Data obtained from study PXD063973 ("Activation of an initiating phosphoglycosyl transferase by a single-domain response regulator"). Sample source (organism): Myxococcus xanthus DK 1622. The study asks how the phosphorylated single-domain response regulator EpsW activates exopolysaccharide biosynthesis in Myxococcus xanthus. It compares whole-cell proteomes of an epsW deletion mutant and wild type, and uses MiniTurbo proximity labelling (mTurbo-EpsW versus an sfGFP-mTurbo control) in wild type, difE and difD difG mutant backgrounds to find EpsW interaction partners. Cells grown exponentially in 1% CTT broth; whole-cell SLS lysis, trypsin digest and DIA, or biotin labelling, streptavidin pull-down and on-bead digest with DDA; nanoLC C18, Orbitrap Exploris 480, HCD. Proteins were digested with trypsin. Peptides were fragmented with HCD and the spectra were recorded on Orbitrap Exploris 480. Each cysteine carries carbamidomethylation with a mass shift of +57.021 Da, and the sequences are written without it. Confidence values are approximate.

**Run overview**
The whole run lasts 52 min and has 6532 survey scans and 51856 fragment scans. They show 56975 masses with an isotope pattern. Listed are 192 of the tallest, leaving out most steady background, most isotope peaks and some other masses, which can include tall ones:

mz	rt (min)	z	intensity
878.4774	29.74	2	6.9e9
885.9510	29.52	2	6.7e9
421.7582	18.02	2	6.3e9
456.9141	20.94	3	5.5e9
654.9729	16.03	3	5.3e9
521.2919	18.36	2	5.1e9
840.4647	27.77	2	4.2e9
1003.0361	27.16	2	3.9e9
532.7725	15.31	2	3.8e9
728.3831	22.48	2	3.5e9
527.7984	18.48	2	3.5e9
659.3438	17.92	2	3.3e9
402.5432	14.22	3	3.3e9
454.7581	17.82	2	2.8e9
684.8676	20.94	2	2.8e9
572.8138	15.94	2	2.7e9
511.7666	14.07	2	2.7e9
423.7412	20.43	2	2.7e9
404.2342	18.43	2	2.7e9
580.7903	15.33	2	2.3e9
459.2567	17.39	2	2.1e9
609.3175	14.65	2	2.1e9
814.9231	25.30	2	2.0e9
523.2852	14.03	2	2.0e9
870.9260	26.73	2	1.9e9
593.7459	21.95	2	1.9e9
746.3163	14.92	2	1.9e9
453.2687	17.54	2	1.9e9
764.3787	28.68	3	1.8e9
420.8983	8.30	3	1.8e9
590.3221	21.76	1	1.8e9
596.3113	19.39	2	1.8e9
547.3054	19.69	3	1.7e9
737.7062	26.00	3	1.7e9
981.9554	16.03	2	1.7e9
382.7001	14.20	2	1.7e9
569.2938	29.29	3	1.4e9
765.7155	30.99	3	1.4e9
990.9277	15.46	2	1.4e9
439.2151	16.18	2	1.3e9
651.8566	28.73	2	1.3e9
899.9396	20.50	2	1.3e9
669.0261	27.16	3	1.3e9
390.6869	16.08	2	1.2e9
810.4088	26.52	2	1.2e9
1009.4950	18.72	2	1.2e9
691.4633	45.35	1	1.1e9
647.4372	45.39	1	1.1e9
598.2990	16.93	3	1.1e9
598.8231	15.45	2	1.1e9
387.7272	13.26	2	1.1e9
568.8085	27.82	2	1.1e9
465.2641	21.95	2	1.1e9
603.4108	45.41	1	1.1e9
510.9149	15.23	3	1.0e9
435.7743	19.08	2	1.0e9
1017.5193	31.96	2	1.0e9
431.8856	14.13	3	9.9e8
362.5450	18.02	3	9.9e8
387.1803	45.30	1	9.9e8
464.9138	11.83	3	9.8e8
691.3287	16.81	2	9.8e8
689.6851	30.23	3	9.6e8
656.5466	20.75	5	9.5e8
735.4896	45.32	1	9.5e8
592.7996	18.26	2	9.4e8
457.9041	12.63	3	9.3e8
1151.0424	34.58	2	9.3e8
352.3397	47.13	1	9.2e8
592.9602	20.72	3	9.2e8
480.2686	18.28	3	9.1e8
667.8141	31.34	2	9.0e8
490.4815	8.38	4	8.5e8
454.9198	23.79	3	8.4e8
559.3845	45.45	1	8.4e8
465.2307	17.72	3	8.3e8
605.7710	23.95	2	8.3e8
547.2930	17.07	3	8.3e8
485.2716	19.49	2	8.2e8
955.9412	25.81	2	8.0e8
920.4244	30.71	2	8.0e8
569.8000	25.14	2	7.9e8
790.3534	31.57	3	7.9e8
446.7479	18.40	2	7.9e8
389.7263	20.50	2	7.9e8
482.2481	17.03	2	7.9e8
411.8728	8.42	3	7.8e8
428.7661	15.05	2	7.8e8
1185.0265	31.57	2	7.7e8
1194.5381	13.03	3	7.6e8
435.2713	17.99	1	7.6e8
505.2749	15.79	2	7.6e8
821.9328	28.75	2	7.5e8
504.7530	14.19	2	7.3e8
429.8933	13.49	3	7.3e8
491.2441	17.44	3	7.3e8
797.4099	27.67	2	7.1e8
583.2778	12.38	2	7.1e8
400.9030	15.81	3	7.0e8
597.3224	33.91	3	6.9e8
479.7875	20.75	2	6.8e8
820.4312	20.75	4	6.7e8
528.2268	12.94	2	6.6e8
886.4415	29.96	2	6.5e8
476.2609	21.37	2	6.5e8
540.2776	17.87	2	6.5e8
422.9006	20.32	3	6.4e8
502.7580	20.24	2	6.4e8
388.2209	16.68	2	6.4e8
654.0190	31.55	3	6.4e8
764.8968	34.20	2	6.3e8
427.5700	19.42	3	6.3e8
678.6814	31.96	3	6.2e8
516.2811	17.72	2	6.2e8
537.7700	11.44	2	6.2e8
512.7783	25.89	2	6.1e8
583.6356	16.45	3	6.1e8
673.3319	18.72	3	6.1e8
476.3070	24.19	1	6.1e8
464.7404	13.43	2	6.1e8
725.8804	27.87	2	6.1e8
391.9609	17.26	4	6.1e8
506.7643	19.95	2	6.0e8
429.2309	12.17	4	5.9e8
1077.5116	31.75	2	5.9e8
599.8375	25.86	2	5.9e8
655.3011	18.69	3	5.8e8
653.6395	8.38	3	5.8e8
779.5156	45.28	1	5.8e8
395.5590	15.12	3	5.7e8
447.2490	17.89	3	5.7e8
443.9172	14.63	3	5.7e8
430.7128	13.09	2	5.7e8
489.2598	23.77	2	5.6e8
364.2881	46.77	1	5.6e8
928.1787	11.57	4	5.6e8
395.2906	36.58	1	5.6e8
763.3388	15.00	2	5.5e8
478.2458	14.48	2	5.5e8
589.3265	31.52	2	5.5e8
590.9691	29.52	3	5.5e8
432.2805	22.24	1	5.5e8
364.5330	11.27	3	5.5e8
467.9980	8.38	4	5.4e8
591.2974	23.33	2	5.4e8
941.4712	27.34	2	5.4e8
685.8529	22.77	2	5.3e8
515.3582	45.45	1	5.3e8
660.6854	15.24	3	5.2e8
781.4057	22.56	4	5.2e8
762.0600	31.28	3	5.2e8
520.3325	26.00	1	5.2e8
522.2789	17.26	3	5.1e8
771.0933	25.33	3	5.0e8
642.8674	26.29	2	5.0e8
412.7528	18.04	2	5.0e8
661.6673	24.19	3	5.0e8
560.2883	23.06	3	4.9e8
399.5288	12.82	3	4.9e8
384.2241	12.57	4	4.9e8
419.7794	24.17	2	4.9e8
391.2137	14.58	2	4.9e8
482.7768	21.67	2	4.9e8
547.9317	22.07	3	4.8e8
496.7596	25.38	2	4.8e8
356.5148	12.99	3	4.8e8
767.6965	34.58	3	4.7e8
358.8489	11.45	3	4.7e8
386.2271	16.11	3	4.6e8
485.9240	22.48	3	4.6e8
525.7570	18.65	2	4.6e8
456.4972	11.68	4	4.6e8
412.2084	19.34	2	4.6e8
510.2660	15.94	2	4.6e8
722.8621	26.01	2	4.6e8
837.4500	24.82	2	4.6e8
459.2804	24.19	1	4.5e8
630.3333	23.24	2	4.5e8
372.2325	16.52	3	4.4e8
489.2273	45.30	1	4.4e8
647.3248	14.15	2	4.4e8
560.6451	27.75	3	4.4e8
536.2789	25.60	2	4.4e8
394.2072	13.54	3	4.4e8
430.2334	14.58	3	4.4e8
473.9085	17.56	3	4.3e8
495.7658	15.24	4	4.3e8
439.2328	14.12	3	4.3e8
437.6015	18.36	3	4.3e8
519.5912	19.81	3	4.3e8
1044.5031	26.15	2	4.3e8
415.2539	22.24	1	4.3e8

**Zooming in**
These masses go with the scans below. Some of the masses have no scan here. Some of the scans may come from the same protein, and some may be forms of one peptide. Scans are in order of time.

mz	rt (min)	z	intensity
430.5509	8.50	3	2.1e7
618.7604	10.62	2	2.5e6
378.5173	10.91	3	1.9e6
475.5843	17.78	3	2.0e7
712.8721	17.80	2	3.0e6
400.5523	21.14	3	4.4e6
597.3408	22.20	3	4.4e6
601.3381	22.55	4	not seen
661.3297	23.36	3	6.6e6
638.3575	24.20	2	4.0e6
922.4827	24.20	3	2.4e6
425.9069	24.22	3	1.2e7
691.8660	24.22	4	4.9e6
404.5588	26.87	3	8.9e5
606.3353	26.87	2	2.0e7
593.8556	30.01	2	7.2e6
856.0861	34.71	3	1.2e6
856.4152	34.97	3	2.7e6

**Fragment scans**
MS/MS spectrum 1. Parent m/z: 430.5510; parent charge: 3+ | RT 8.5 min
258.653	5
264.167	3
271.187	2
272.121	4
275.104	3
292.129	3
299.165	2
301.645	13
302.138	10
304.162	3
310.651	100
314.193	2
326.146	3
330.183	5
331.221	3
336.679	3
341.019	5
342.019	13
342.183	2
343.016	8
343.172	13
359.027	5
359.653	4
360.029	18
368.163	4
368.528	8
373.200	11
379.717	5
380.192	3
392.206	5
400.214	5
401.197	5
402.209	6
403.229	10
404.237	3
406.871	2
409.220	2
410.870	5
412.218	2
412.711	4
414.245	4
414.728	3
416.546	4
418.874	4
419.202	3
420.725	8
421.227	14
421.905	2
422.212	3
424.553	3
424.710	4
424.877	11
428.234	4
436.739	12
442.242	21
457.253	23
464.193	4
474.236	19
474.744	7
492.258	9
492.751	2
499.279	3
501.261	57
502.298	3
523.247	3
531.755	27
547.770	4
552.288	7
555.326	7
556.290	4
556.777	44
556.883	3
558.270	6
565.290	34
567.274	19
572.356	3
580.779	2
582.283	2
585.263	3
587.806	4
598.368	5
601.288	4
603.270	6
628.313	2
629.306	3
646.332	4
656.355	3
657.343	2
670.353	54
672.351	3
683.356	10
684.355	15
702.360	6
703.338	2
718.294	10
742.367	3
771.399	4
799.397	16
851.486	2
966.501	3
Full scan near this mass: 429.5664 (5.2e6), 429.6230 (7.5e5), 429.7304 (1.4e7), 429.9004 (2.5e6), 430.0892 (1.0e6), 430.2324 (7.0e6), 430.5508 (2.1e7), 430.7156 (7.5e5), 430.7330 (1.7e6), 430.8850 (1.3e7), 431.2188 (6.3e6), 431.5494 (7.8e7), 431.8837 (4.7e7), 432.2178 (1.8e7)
Interpretation: ARDVLDECRR (99%)
From: Helicase HerA central domain-containing protein (MXAN_1591, Q1DBY0)
Interpreted peaks:
301.645: y4-H2O²⁺
302.138: y4-NH3²⁺
310.651: y4²⁺
314.193: y2-NH3
326.146: b3-NH3
331.221: y2
343.172: b3
359.653: y5-NH3²⁺
368.163: y5²⁺
406.871: y9³⁺
414.245: a4
424.553: precursor-H2O³⁺
424.710: y6²⁺
424.877: precursor-NH3³⁺
442.242: b4
523.247: y8-NH3²⁺
531.755: y8²⁺
555.326: b5
558.270: b9²⁺
601.288: y9-NH3²⁺
603.270: y4-NH3
670.353: b6
718.294: y5-NH3
771.399: a7
799.397: b7

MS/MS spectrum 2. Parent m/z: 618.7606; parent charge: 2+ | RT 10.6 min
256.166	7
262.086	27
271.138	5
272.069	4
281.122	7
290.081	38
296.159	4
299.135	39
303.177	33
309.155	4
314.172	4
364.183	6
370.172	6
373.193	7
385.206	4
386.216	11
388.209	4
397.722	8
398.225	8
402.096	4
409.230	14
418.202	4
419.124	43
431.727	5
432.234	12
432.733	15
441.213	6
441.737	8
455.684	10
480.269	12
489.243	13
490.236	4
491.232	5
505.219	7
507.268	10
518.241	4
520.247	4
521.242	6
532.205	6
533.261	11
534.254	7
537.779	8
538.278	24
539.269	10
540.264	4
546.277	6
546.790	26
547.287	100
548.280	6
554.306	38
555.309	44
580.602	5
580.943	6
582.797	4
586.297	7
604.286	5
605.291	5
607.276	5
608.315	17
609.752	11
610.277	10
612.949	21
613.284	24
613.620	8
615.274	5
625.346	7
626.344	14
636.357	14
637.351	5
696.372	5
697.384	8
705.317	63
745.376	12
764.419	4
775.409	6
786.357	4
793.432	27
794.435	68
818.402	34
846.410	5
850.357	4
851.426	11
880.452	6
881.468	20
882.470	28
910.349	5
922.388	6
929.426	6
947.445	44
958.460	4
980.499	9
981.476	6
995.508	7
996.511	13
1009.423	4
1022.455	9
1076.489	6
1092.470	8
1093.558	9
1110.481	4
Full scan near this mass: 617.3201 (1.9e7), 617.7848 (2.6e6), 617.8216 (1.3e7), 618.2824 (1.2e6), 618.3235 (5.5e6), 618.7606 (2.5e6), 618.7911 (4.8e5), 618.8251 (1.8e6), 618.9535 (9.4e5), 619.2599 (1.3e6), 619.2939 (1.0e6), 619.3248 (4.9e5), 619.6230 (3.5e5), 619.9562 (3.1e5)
Interpretation: CEELSEADQR (99%)
From: Helicase HerA central domain-containing protein (MXAN_1591, Q1DBY0)
Interpreted peaks:
262.086: a2
272.069: b2-H2O
290.081: b2
303.177: y2
418.202: y3
419.124: b3
489.243: y4
532.205: b4
609.752: precursor-H2O²⁺
705.317: y6
818.402: y7
929.426: y8-H2O
947.445: y8
1076.489: y9
Looks chimeric with: AALESQGVAPHR, 2+, precursor 618.33. Ions: b3 256.166, b4 385.206, y3 409.230, y4 480.269, y6 636.357, y7 764.419

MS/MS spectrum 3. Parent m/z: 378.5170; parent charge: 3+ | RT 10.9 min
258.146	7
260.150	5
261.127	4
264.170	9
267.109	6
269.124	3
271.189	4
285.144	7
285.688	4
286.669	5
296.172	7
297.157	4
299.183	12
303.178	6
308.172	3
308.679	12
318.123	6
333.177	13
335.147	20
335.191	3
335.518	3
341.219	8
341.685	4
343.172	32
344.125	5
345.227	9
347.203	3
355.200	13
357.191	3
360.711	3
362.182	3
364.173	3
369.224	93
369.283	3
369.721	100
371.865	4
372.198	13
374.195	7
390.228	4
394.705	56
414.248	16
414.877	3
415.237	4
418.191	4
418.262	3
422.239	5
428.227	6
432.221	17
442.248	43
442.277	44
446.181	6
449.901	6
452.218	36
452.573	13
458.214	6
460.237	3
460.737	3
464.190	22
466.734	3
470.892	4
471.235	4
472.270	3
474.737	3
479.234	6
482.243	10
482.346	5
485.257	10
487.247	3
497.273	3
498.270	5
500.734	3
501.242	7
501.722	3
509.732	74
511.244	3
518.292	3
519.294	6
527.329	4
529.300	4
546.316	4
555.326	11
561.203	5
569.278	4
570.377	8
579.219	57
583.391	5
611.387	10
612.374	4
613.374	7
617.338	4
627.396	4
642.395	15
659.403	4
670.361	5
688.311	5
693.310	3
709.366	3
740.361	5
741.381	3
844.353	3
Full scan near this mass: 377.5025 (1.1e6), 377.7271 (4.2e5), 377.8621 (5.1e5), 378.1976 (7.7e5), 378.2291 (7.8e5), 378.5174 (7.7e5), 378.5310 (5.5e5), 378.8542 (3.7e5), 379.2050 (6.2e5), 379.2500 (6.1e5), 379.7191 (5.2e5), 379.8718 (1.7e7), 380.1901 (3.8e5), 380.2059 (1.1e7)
Compared with scan 1, this peptide measures about 156.10 Da lighter. Shared peaks include scan 1's b3, b4, b5 and b6.
Interpretation: ARDVLDECR (98%)
From: Helicase HerA central domain-containing protein (MXAN_1591, Q1DBY0)
Interpreted peaks:
318.123: y2-NH3
335.147: y2
343.172: b3
414.248: a4
442.248: b4
446.181: y3-H2O
464.190: y3
527.329: a5
555.326: b5
561.203: y4-H2O
579.219: y4
670.361: b6
Looks chimeric with: SRQEDPFQK, 3+, precursor 378.85. Ions: b3 372.198, y3 422.239, b4 501.242, y4 519.294

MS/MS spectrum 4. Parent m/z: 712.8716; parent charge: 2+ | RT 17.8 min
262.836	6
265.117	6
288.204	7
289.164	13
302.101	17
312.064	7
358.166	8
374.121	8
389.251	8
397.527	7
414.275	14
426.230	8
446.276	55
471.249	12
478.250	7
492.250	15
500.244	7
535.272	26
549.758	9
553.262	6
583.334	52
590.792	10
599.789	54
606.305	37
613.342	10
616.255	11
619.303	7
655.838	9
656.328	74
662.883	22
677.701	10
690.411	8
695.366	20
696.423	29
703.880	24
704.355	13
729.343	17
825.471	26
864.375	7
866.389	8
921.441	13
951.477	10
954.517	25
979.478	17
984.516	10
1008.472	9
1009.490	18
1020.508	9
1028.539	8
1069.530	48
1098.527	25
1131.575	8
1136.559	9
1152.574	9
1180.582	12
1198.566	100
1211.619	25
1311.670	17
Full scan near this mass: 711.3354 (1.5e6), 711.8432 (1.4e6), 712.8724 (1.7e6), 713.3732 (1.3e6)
Interpretation: ILEDEELHGTIR (99%)
From: Helicase HerA central domain-containing protein (MXAN_1591, Q1DBY0)
Interpreted peaks:
288.204: y2
358.166: int(LED)
374.121: int(EDE)
389.251: y3
446.276: y4
471.249: b4
535.272: y9²⁺
583.334: y5
590.792: y10-H2O²⁺
599.789: y10²⁺
656.328: y11²⁺
696.423: y6
703.880: precursor-H2O²⁺
704.355: precursor-NH3²⁺
729.343: b6
825.471: y7
954.517: y8
979.478: b8
1069.530: y9
1180.582: y10-H2O
1198.566: y10
1311.670: y11
Looks chimeric with: DADLSNAYFHGGR, 2+, precursor 711.82. Ions: y3 289.164, b3 302.101, y8 921.441, y9 1008.472

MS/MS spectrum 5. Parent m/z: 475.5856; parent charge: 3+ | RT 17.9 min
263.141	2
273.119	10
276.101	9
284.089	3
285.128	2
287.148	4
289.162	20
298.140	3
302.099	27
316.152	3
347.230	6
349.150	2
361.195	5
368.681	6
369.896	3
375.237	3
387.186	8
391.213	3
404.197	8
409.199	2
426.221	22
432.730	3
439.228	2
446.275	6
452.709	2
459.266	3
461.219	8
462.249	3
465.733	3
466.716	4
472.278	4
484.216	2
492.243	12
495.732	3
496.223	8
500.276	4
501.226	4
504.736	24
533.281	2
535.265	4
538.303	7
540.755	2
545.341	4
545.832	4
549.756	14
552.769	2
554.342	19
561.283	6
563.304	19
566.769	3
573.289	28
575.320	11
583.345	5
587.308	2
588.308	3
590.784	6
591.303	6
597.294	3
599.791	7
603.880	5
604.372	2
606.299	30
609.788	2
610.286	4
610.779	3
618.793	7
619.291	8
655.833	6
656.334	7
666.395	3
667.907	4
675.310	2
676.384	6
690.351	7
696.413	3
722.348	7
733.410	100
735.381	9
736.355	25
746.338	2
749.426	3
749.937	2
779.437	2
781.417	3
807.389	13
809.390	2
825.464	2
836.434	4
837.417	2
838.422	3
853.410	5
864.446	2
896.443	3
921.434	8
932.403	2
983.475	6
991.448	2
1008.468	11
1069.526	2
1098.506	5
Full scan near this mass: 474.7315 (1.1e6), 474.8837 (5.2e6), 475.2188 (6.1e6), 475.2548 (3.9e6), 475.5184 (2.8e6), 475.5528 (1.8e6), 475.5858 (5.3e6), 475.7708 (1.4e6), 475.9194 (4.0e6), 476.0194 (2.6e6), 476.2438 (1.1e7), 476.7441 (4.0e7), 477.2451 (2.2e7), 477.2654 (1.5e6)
The same neutral mass as scan 4, in a different charge state and at about the same time. Recurring here: that scan's y4, y6, y7, y9, y9²⁺, y10²⁺ and y11²⁺.
Interpretation: ILEDEELHGTIR (90%)
From: Helicase HerA central domain-containing protein (MXAN_1591, Q1DBY0)
Interpreted peaks:
446.275: y4
535.265: y9²⁺
590.784: y10-H2O²⁺
599.791: y10²⁺
656.334: y11²⁺
696.413: y6
825.464: y7
1069.526: y9
Looks chimeric with: DADLSNAYFHGGR, 3+, precursor 474.88. Ions: y3 289.162, b3 302.099, y4 426.221, y5 573.289, y6 736.355, y7 807.389, y8 921.434, y9 1008.468

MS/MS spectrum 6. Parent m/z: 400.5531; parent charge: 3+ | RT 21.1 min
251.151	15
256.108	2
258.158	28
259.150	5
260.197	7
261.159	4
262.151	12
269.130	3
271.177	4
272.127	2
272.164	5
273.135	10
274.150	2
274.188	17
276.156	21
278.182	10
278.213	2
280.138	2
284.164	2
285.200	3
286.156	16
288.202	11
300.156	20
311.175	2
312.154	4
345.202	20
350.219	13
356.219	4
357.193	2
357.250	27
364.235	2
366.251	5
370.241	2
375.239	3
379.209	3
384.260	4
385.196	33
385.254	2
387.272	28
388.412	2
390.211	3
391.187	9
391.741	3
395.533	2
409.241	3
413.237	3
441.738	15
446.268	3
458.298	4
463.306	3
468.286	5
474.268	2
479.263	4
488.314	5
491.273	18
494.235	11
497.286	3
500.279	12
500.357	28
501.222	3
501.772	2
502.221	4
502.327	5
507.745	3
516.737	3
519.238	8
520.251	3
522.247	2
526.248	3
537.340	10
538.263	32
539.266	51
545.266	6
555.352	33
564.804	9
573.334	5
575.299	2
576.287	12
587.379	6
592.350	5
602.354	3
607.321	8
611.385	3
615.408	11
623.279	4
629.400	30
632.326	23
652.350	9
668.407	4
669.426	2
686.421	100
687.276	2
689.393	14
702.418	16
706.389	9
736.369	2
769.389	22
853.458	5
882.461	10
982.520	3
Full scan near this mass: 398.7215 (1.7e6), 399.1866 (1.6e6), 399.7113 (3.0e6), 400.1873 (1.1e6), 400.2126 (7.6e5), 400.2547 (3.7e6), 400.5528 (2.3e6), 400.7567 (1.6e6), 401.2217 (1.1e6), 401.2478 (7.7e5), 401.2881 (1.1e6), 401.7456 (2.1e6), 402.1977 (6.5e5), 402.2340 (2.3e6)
Interpretation: AFVLHLQDEK (99%)
From: Helicase HerA central domain-containing protein (MXAN_1591, Q1DBY0)
Interpreted peaks:
276.156: y2
385.196: y6²⁺
391.187: y3
441.738: y7²⁺
491.273: y8²⁺
501.222: y4-H2O
502.221: y4-NH3
519.238: y4
564.804: y9²⁺
632.326: y5
769.389: y6
882.461: y7

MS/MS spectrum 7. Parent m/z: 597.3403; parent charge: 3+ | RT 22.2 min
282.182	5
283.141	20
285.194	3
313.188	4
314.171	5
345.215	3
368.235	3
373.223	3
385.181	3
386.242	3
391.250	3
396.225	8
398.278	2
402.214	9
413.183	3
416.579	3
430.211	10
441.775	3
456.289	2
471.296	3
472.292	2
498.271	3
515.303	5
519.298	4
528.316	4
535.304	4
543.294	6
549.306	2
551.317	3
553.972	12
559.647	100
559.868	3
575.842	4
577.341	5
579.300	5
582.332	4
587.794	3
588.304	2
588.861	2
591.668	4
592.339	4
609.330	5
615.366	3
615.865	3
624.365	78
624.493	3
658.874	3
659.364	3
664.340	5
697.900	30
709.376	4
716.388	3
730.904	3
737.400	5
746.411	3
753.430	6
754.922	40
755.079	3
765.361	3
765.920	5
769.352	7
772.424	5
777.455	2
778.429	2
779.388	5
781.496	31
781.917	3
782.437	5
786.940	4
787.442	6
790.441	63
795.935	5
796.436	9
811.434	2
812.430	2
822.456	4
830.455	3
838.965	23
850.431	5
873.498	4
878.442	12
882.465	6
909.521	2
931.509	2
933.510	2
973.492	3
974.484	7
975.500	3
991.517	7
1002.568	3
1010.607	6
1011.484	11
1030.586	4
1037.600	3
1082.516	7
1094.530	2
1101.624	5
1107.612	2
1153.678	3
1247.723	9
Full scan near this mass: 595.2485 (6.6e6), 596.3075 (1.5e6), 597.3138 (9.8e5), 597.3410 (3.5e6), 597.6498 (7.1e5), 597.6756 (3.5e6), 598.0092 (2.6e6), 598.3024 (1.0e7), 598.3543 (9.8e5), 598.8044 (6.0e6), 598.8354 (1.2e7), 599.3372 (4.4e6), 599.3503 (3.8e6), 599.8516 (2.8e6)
Interpretation: LPANFPLQRPQGPGVAK (99%)
From: Helicase HerA central domain-containing protein (MXAN_1591, Q1DBY0)
Interpreted peaks:
282.182: b3
283.141: int(PAN)
396.225: b4
430.211: int(PANF)
471.296: y5
519.298: b9²⁺
528.316: y6
543.294: b5
559.647: y16³⁺
575.842: y11²⁺
591.668: precursor-NH3³⁺
624.365: y12²⁺
697.900: y13²⁺
737.400: b14²⁺
746.411: y14-NH3²⁺
753.430: b7
754.922: y14²⁺
778.429: b15-NH3²⁺
786.940: b15²⁺
787.442: b15²⁺ iso1
790.441: y15²⁺
822.456: b16²⁺
830.455: y16-NH3²⁺
838.965: y16²⁺
909.521: y9
1037.600: b9
1247.723: y12
Looks chimeric with: LAELCGEYLK, 2+, precursor 598.30. Ions: b3 314.171, y6 769.352, y8 1011.484, y9 1082.516

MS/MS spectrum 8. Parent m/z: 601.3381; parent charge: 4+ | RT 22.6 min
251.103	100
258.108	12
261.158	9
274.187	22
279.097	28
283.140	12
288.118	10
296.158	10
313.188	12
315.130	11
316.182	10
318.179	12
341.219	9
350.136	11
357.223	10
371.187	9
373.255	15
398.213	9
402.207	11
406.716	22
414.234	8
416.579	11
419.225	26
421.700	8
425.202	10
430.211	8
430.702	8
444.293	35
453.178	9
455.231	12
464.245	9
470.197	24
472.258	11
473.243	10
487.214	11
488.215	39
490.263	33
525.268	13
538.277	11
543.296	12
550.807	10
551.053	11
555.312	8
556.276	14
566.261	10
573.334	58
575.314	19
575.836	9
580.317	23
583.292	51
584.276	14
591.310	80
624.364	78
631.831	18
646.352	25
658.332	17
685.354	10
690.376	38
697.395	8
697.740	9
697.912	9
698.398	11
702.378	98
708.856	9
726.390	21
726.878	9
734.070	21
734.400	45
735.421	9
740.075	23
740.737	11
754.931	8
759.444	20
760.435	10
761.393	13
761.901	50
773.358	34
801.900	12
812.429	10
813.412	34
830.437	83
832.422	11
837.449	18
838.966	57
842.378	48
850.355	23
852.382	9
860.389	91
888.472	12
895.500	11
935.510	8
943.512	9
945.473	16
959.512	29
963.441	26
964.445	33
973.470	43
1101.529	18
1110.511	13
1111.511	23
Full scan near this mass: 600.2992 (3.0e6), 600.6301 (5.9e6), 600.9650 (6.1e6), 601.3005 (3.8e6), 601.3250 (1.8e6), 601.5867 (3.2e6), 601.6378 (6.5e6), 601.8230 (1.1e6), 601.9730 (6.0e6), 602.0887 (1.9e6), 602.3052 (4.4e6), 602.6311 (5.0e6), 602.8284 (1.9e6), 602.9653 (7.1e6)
Against scan 7, the neutral mass is about 612.32 Da heavier. Recurring here: that scan's y11²⁺, y12²⁺, y13²⁺, y14²⁺ and y16²⁺.
Interpretation: AIQDGKLPANFPLQRPQGPGVAK (90%)
From: Helicase HerA central domain-containing protein (MXAN_1591, Q1DBY0)
Interpreted peaks:
296.158: b3-NH3
313.188: b3
416.579: y12³⁺
555.312: y21⁴⁺
575.836: y11²⁺
624.364: y12²⁺
697.395: y20³⁺
697.912: y13²⁺
740.075: y21³⁺
754.931: y14²⁺
830.437: y16-NH3²⁺
838.966: y16²⁺
895.500: y17²⁺

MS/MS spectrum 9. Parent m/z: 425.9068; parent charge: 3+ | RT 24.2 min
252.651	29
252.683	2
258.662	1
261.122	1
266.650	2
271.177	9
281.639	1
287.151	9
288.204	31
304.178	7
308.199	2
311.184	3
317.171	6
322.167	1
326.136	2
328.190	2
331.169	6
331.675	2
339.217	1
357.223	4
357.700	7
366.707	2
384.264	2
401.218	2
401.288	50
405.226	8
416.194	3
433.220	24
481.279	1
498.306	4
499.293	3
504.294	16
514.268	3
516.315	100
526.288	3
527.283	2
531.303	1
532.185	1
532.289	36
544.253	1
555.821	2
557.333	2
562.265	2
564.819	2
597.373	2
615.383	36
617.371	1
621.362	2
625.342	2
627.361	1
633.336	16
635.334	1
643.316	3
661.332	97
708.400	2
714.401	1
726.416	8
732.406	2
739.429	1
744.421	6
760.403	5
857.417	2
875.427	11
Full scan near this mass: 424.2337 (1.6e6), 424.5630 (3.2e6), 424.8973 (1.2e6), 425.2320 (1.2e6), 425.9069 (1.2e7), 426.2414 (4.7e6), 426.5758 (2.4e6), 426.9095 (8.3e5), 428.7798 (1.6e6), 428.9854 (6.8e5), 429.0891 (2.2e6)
Interpretation: FREVEVDLLR (99%)
From: Helicase HerA central domain-containing protein (MXAN_1591, Q1DBY0)
Interpreted peaks:
258.662: y4²⁺
266.650: b4²⁺
271.177: y2-NH3
287.151: b2-NH3
288.204: y2
304.178: b2
308.199: y5²⁺
322.167: b5-H2O²⁺
328.190: int(VEV)
331.169: b5²⁺
384.264: y3-NH3
401.288: y3
405.226: a3
416.194: b3-NH3
433.220: b3
498.306: y4-H2O
499.293: y4-NH3
504.294: a4
516.315: y4
532.289: b4
555.821: y9-H2O²⁺
564.819: y9²⁺
597.373: y5-H2O
615.383: y5
633.336: a5
643.316: b5-H2O
661.332: b5
726.416: y6-H2O
732.406: a6
744.421: y6
760.403: b6
857.417: b7-H2O
875.427: b7

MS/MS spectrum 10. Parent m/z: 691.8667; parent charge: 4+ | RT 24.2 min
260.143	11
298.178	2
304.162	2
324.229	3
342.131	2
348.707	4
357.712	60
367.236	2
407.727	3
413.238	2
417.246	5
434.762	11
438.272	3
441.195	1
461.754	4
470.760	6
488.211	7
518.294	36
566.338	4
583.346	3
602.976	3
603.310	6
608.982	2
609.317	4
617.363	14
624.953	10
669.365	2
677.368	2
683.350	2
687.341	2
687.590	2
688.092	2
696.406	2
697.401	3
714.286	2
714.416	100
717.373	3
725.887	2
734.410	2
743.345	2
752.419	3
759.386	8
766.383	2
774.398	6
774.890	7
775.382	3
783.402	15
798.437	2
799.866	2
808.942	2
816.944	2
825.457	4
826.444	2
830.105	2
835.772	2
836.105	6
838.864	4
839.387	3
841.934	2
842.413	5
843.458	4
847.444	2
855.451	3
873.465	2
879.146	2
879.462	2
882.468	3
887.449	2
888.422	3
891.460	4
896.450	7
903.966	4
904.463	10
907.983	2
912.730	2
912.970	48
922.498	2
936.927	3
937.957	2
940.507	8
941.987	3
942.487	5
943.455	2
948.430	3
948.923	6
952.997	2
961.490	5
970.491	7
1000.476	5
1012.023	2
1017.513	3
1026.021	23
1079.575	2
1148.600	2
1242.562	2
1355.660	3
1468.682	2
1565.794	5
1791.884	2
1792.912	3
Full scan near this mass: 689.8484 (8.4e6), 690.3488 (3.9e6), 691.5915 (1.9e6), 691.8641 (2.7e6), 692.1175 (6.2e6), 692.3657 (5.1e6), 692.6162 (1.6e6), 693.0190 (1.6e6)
Interpretation: MKPLLNQGTVDRIENDPEPVTLER (90%)
From: Helicase HerA central domain-containing protein (MXAN_1591, Q1DBY0)
Interpreted peaks:
260.143: b2
298.178: int(PVT)
304.162: y2
324.229: int(PLL)
342.131: int(DPE)
348.707: y6-H2O²⁺
357.712: y6²⁺
413.238: b7²⁺
417.246: y3
438.272: int(PLLN)
461.754: y8-H2O²⁺
470.760: y8²⁺
518.294: y4
566.338: b5-NH3
608.982: b16³⁺
609.317: b16³⁺ iso1
617.363: y5
677.368: b12²⁺
696.406: y6-H2O
697.401: b6
714.416: y6
783.402: b21³⁺
798.437: b14²⁺
835.772: y22³⁺
836.105: y22³⁺ iso1
843.458: y7
855.451: b15²⁺
891.460: y15²⁺
903.966: b16-H2O²⁺
904.463: b16-NH3²⁺
912.970: b16²⁺
922.498: y8-H2O
940.507: y8
941.987: y16²⁺
942.487: y16²⁺ iso1
961.490: b17²⁺
970.491: y17²⁺
1017.513: b18-NH3²⁺
1026.021: b18²⁺

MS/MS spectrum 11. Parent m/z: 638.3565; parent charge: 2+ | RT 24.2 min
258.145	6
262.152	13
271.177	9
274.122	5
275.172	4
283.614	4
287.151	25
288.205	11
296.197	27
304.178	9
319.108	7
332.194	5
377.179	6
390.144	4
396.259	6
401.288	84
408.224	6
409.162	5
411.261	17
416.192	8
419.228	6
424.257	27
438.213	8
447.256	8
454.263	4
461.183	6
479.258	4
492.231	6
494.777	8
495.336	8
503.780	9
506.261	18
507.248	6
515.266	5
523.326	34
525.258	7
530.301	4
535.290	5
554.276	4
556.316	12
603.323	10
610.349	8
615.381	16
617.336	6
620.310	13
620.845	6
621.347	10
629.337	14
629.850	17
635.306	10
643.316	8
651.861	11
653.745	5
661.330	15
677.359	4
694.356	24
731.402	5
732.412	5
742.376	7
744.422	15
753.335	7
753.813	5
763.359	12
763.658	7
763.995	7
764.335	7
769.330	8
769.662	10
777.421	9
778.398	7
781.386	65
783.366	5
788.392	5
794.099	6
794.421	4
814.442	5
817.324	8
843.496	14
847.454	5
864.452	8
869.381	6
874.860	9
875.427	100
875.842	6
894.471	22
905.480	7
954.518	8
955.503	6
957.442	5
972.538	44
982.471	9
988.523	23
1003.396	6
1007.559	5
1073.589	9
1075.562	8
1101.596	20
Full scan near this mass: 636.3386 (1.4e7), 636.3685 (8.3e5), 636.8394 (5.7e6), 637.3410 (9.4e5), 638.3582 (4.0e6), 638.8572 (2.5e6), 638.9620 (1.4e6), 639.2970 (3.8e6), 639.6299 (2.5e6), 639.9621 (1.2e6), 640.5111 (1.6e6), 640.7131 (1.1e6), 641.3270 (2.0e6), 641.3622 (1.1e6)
Same neutral mass as scan 9, at another charge and at about the same time. Recurring here: scan 9's b2, b5, b7, y2, y3, y5 and y6.
Interpretation: FREVEVDLLR (99%)
From: Helicase HerA central domain-containing protein (MXAN_1591, Q1DBY0)
Interpreted peaks:
271.177: y2-NH3
287.151: b2-NH3
288.205: y2
304.178: b2
401.288: y3
416.192: b3-NH3
438.213: b7²⁺
515.266: b4-NH3
556.316: y9-NH3²⁺
615.381: y5
629.850: precursor-NH3²⁺
643.316: b5-H2O
661.330: b5
744.422: y6
843.496: y7
875.427: b7
954.518: y8-H2O
955.503: y8-NH3
972.538: y8
988.523: b8
1101.596: b9

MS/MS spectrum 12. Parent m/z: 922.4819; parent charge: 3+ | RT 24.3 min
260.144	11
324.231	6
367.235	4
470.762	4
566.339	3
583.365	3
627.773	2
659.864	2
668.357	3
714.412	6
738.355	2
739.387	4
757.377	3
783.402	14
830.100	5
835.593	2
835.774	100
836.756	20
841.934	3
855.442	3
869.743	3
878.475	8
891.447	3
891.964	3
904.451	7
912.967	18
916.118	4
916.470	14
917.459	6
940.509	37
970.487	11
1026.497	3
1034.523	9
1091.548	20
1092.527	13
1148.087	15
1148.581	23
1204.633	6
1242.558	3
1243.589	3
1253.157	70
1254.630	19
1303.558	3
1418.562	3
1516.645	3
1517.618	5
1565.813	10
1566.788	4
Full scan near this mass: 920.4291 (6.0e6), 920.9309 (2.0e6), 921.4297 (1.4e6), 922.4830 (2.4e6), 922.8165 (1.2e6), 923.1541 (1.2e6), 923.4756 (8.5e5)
Interpretation: MKPLLNQGTVDRIENDPEPVTLER via the M+1 peak (90%)
From: Helicase HerA central domain-containing protein (MXAN_1591, Q1DBY0)
Interpreted peaks:
260.144: b2
324.231: int(PLL)
470.762: y8²⁺
566.339: b5-NH3
583.365: b5
668.357: b12-H2O²⁺
714.412: y6
835.774: y22³⁺
841.934: y14²⁺
855.442: b15²⁺
878.475: y23³⁺
891.447: y15²⁺
904.451: b16-NH3²⁺
912.967: b16²⁺
916.470: precursor-NH3³⁺
940.509: y8
970.487: y17²⁺
1034.523: y18²⁺
1091.548: y19²⁺
1148.087: y20²⁺
1148.581: y20²⁺ iso1
1204.633: y21²⁺
1253.157: y22²⁺

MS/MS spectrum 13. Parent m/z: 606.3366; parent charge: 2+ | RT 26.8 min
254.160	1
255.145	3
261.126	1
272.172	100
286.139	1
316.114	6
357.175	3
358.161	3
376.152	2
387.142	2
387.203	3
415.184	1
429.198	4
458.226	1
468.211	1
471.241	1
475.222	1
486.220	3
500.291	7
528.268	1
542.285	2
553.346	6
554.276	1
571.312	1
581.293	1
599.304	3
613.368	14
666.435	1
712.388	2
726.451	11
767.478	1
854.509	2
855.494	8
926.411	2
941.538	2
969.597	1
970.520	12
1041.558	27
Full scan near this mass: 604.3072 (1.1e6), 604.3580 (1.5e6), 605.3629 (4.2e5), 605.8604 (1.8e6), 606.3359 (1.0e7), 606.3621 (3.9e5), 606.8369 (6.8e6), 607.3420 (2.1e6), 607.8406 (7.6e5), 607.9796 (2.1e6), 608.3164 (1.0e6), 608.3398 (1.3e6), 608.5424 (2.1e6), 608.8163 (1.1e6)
Interpretation: AVADELLLDPR (99%)
From: Helicase HerA central domain-containing protein (MXAN_1591, Q1DBY0)
Interpreted peaks:
254.160: y2-H2O
255.145: y2-NH3
272.172: y2
286.139: int(VAD)
316.114: int(ADE)
357.175: b4
358.161: int(DEL)
387.203: y3
415.184: int(VADE)
429.198: int(ADEL)
458.226: a5
468.211: b5-H2O
486.220: b5
571.312: a6
581.293: b6-H2O
599.304: b6
613.368: y5
712.388: b7
726.451: y6
855.494: y7
970.520: y8
1041.558: y9

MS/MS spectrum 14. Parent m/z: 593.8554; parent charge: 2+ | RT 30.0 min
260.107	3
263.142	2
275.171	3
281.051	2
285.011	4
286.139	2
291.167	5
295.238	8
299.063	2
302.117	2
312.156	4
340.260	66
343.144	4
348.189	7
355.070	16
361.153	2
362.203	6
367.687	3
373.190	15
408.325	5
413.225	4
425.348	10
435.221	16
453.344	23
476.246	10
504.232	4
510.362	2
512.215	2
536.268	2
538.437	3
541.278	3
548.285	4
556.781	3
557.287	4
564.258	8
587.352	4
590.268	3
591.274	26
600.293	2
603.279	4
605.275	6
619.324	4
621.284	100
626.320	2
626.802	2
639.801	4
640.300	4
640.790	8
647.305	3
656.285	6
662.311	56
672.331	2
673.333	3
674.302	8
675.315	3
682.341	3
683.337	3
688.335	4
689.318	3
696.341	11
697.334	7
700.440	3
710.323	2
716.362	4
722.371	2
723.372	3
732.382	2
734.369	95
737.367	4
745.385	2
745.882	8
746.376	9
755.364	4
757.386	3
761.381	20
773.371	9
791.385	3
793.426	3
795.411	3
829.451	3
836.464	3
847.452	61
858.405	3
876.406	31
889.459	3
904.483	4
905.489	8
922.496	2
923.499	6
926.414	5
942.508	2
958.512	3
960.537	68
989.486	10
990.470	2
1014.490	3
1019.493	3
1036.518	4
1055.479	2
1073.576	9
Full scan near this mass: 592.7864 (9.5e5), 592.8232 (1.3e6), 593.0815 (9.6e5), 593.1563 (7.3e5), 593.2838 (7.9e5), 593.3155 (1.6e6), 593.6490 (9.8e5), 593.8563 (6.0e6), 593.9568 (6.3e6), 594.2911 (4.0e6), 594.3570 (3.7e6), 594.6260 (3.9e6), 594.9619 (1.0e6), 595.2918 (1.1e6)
Interpretation: LLLLLGESGSGK (99%)
From: Helicase HerA central domain-containing protein (MXAN_1591, Q1DBY0)
Interpreted peaks:
291.167: y3
340.260: b3
348.189: y4
367.687: y8²⁺
425.348: a4
435.221: y5
453.344: b4
564.258: y6
603.279: y7-H2O
621.284: y7
716.362: y8-H2O
734.369: y8
847.452: y9
960.537: y10
Looks chimeric with: MIQMTSVLDVADNSGAK, 3+, precursor 593.96. Ions: y3 275.171, y4 362.203, b3 373.190, y5 476.246, b4 504.232, y6 591.274, b5 605.275, y7 662.311, y8 761.381, b7 791.385, y9 876.406, y10 989.486, b9 1019.493

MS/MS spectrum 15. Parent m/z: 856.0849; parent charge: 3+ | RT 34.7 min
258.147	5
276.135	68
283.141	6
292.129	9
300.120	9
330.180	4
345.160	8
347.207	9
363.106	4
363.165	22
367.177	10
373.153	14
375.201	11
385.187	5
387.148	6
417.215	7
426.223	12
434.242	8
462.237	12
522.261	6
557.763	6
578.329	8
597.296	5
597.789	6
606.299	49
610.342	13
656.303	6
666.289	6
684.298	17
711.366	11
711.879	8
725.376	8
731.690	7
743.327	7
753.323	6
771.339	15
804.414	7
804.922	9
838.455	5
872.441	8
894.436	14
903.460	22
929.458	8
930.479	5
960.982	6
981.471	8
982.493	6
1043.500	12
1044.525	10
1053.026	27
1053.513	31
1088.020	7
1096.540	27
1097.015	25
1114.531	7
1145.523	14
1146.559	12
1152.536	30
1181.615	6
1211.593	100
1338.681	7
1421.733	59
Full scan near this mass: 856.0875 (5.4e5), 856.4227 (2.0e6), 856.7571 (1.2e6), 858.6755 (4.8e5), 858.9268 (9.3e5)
Interpretation: GFAVSPSDPTWPIPANGFDALGGHR (99%)
From: Helicase HerA central domain-containing protein (MXAN_1591, Q1DBY0)
Interpreted peaks:
258.147: int(AVS)
276.135: b3
283.141: int(PAN)
300.120: int(PSD)
347.207: a4
367.177: int(PTW-H2O)
375.201: b4
385.187: int(PTW)
426.223: y4
434.242: a5
462.237: b5
522.261: y10²⁺
557.763: y11²⁺
597.296: y12-H2O²⁺
597.789: y12-NH3²⁺
606.299: y12²⁺
610.342: y6
684.298: int(PSDPTW)
711.366: y14²⁺
725.376: y7
743.327: b8-H2O
804.414: y15²⁺
804.922: y15²⁺ iso1
872.441: y8
894.436: y17-H2O²⁺
903.460: y17²⁺
929.458: y9
960.982: y18²⁺
1043.500: y10
1053.026: y20²⁺
1088.020: y21-NH3²⁺
1096.540: y21²⁺
1114.531: y11
1145.523: b11
1211.593: y12
1421.733: y14

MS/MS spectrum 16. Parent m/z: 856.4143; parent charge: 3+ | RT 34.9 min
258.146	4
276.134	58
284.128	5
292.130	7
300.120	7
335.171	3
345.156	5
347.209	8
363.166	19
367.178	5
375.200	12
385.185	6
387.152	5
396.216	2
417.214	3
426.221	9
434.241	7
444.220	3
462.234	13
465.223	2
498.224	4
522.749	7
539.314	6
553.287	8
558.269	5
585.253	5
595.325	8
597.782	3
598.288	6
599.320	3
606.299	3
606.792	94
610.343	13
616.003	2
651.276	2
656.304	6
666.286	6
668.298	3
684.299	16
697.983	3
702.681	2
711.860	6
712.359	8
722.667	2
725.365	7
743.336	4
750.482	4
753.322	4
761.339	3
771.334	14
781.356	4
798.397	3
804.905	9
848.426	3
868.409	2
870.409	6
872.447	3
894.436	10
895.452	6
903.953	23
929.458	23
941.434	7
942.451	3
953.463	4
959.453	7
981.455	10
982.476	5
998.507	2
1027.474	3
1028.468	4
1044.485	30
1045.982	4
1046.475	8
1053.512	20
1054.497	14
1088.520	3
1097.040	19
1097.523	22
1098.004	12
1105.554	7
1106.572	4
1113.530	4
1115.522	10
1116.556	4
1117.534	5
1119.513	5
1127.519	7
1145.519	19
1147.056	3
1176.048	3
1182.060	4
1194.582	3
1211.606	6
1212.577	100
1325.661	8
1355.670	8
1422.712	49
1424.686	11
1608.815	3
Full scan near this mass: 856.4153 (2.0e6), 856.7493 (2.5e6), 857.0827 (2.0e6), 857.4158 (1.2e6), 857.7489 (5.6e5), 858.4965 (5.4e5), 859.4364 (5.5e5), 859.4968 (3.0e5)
Relative to scan 15, this peptide measures about 0.99 Da heavier. The peaks in common include that scan's b4, b5, b11, y4, y6, y7, y8 and y9. Shifted by that mass, divided by the ion's charge: scan 15's y10 to 1044.485, y10²⁺ to 522.749, y11 to 1115.522, y11²⁺ to 558.269, y12 to 1212.577.
Interpretation: GFAVSPSDPTWPIPAN(deam)GFDALGGHR (99%)
From: Helicase HerA central domain-containing protein (MXAN_1591, Q1DBY0)
Interpreted peaks:
258.146: int(AVS)
276.134: b3
300.120: int(PSD)
347.209: a4
367.178: int(PTW-H2O)
375.200: b4
385.185: int(PTW)
387.152: int(SPSD)
426.221: y4
434.241: a5
444.220: b5-H2O
462.234: b5
498.224: int(PSDPT)
522.749: y10²⁺
539.314: y5
558.269: y11²⁺
595.325: int(PTWPI)
597.782: y12-H2O²⁺
598.288: y12-NH3²⁺
606.792: y12²⁺
610.343: y6
684.299: int(PSDPTW)
711.860: y14²⁺
712.359: y14²⁺ iso1
725.365: y7
743.336: b8-H2O
761.339: b8
804.905: y15²⁺
872.447: y8
895.452: y17-NH3²⁺
903.953: y17²⁺
929.458: y9
941.434: b10-H2O
959.453: b10
1027.474: y10-NH3
1044.485: y10
1053.512: y20²⁺
1088.520: y21-NH3²⁺
1097.040: y21²⁺
1097.523: y11-H2O
1115.522: y11
1117.534: a11
1127.519: b11-H2O
1145.519: b11
1182.060: y23²⁺
1194.582: y12-H2O
1212.577: y12
1325.661: y13
1355.670: b13
1422.712: y14
1608.815: y15

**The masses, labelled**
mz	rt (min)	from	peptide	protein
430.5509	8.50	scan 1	ARDVLDECRR	Helicase HerA central domain-containing protein (Q1DBY0)
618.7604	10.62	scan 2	CEELSEADQR	Helicase HerA central domain-containing protein (Q1DBY0)
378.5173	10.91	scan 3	ARDVLDECR	Helicase HerA central domain-containing protein (Q1DBY0)
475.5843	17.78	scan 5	ILEDEELHGTIR	Helicase HerA central domain-containing protein (Q1DBY0)
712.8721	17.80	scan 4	ILEDEELHGTIR	Helicase HerA central domain-containing protein (Q1DBY0)
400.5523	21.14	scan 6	AFVLHLQDEK	Helicase HerA central domain-containing protein (Q1DBY0)
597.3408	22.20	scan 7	LPANFPLQRPQGPGVAK	Helicase HerA central domain-containing protein (Q1DBY0)
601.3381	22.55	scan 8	AIQDGKLPANFPLQRPQGPGVAK	Helicase HerA central domain-containing protein (Q1DBY0)
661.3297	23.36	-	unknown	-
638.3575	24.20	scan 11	FREVEVDLLR	Helicase HerA central domain-containing protein (Q1DBY0)
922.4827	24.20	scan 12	MKPLLNQGTVDRIENDPEPVTLER via the M+1 peak	Helicase HerA central domain-containing protein (Q1DBY0)
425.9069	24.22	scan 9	FREVEVDLLR	Helicase HerA central domain-containing protein (Q1DBY0)
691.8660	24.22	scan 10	MKPLLNQGTVDRIENDPEPVTLER	Helicase HerA central domain-containing protein (Q1DBY0)
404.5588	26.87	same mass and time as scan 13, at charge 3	AVADELLLDPR	Helicase HerA central domain-containing protein (Q1DBY0)
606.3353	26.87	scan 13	AVADELLLDPR	Helicase HerA central domain-containing protein (Q1DBY0)
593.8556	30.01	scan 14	LLLLLGESGSGK	Helicase HerA central domain-containing protein (Q1DBY0)
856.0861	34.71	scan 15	GFAVSPSDPTWPIPANGFDALGGHR	Helicase HerA central domain-containing protein (Q1DBY0)
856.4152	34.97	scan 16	GFAVSPSDPTWPIPAN(deam)GFDALGGHR	Helicase HerA central domain-containing protein (Q1DBY0)

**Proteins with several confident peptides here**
- Scans 1, 2, 3, 4, 5, 6, 7, 8, 9, 10, 11, 12, 13, 14, 15 and 16: 12 peptides of Helicase HerA central domain-containing protein (MXAN_1591, Q1DBY0). These scans cover residues 64-75, 147-189, 211-220, 306-329, 352-386 and 391-413 of its 1161 residues.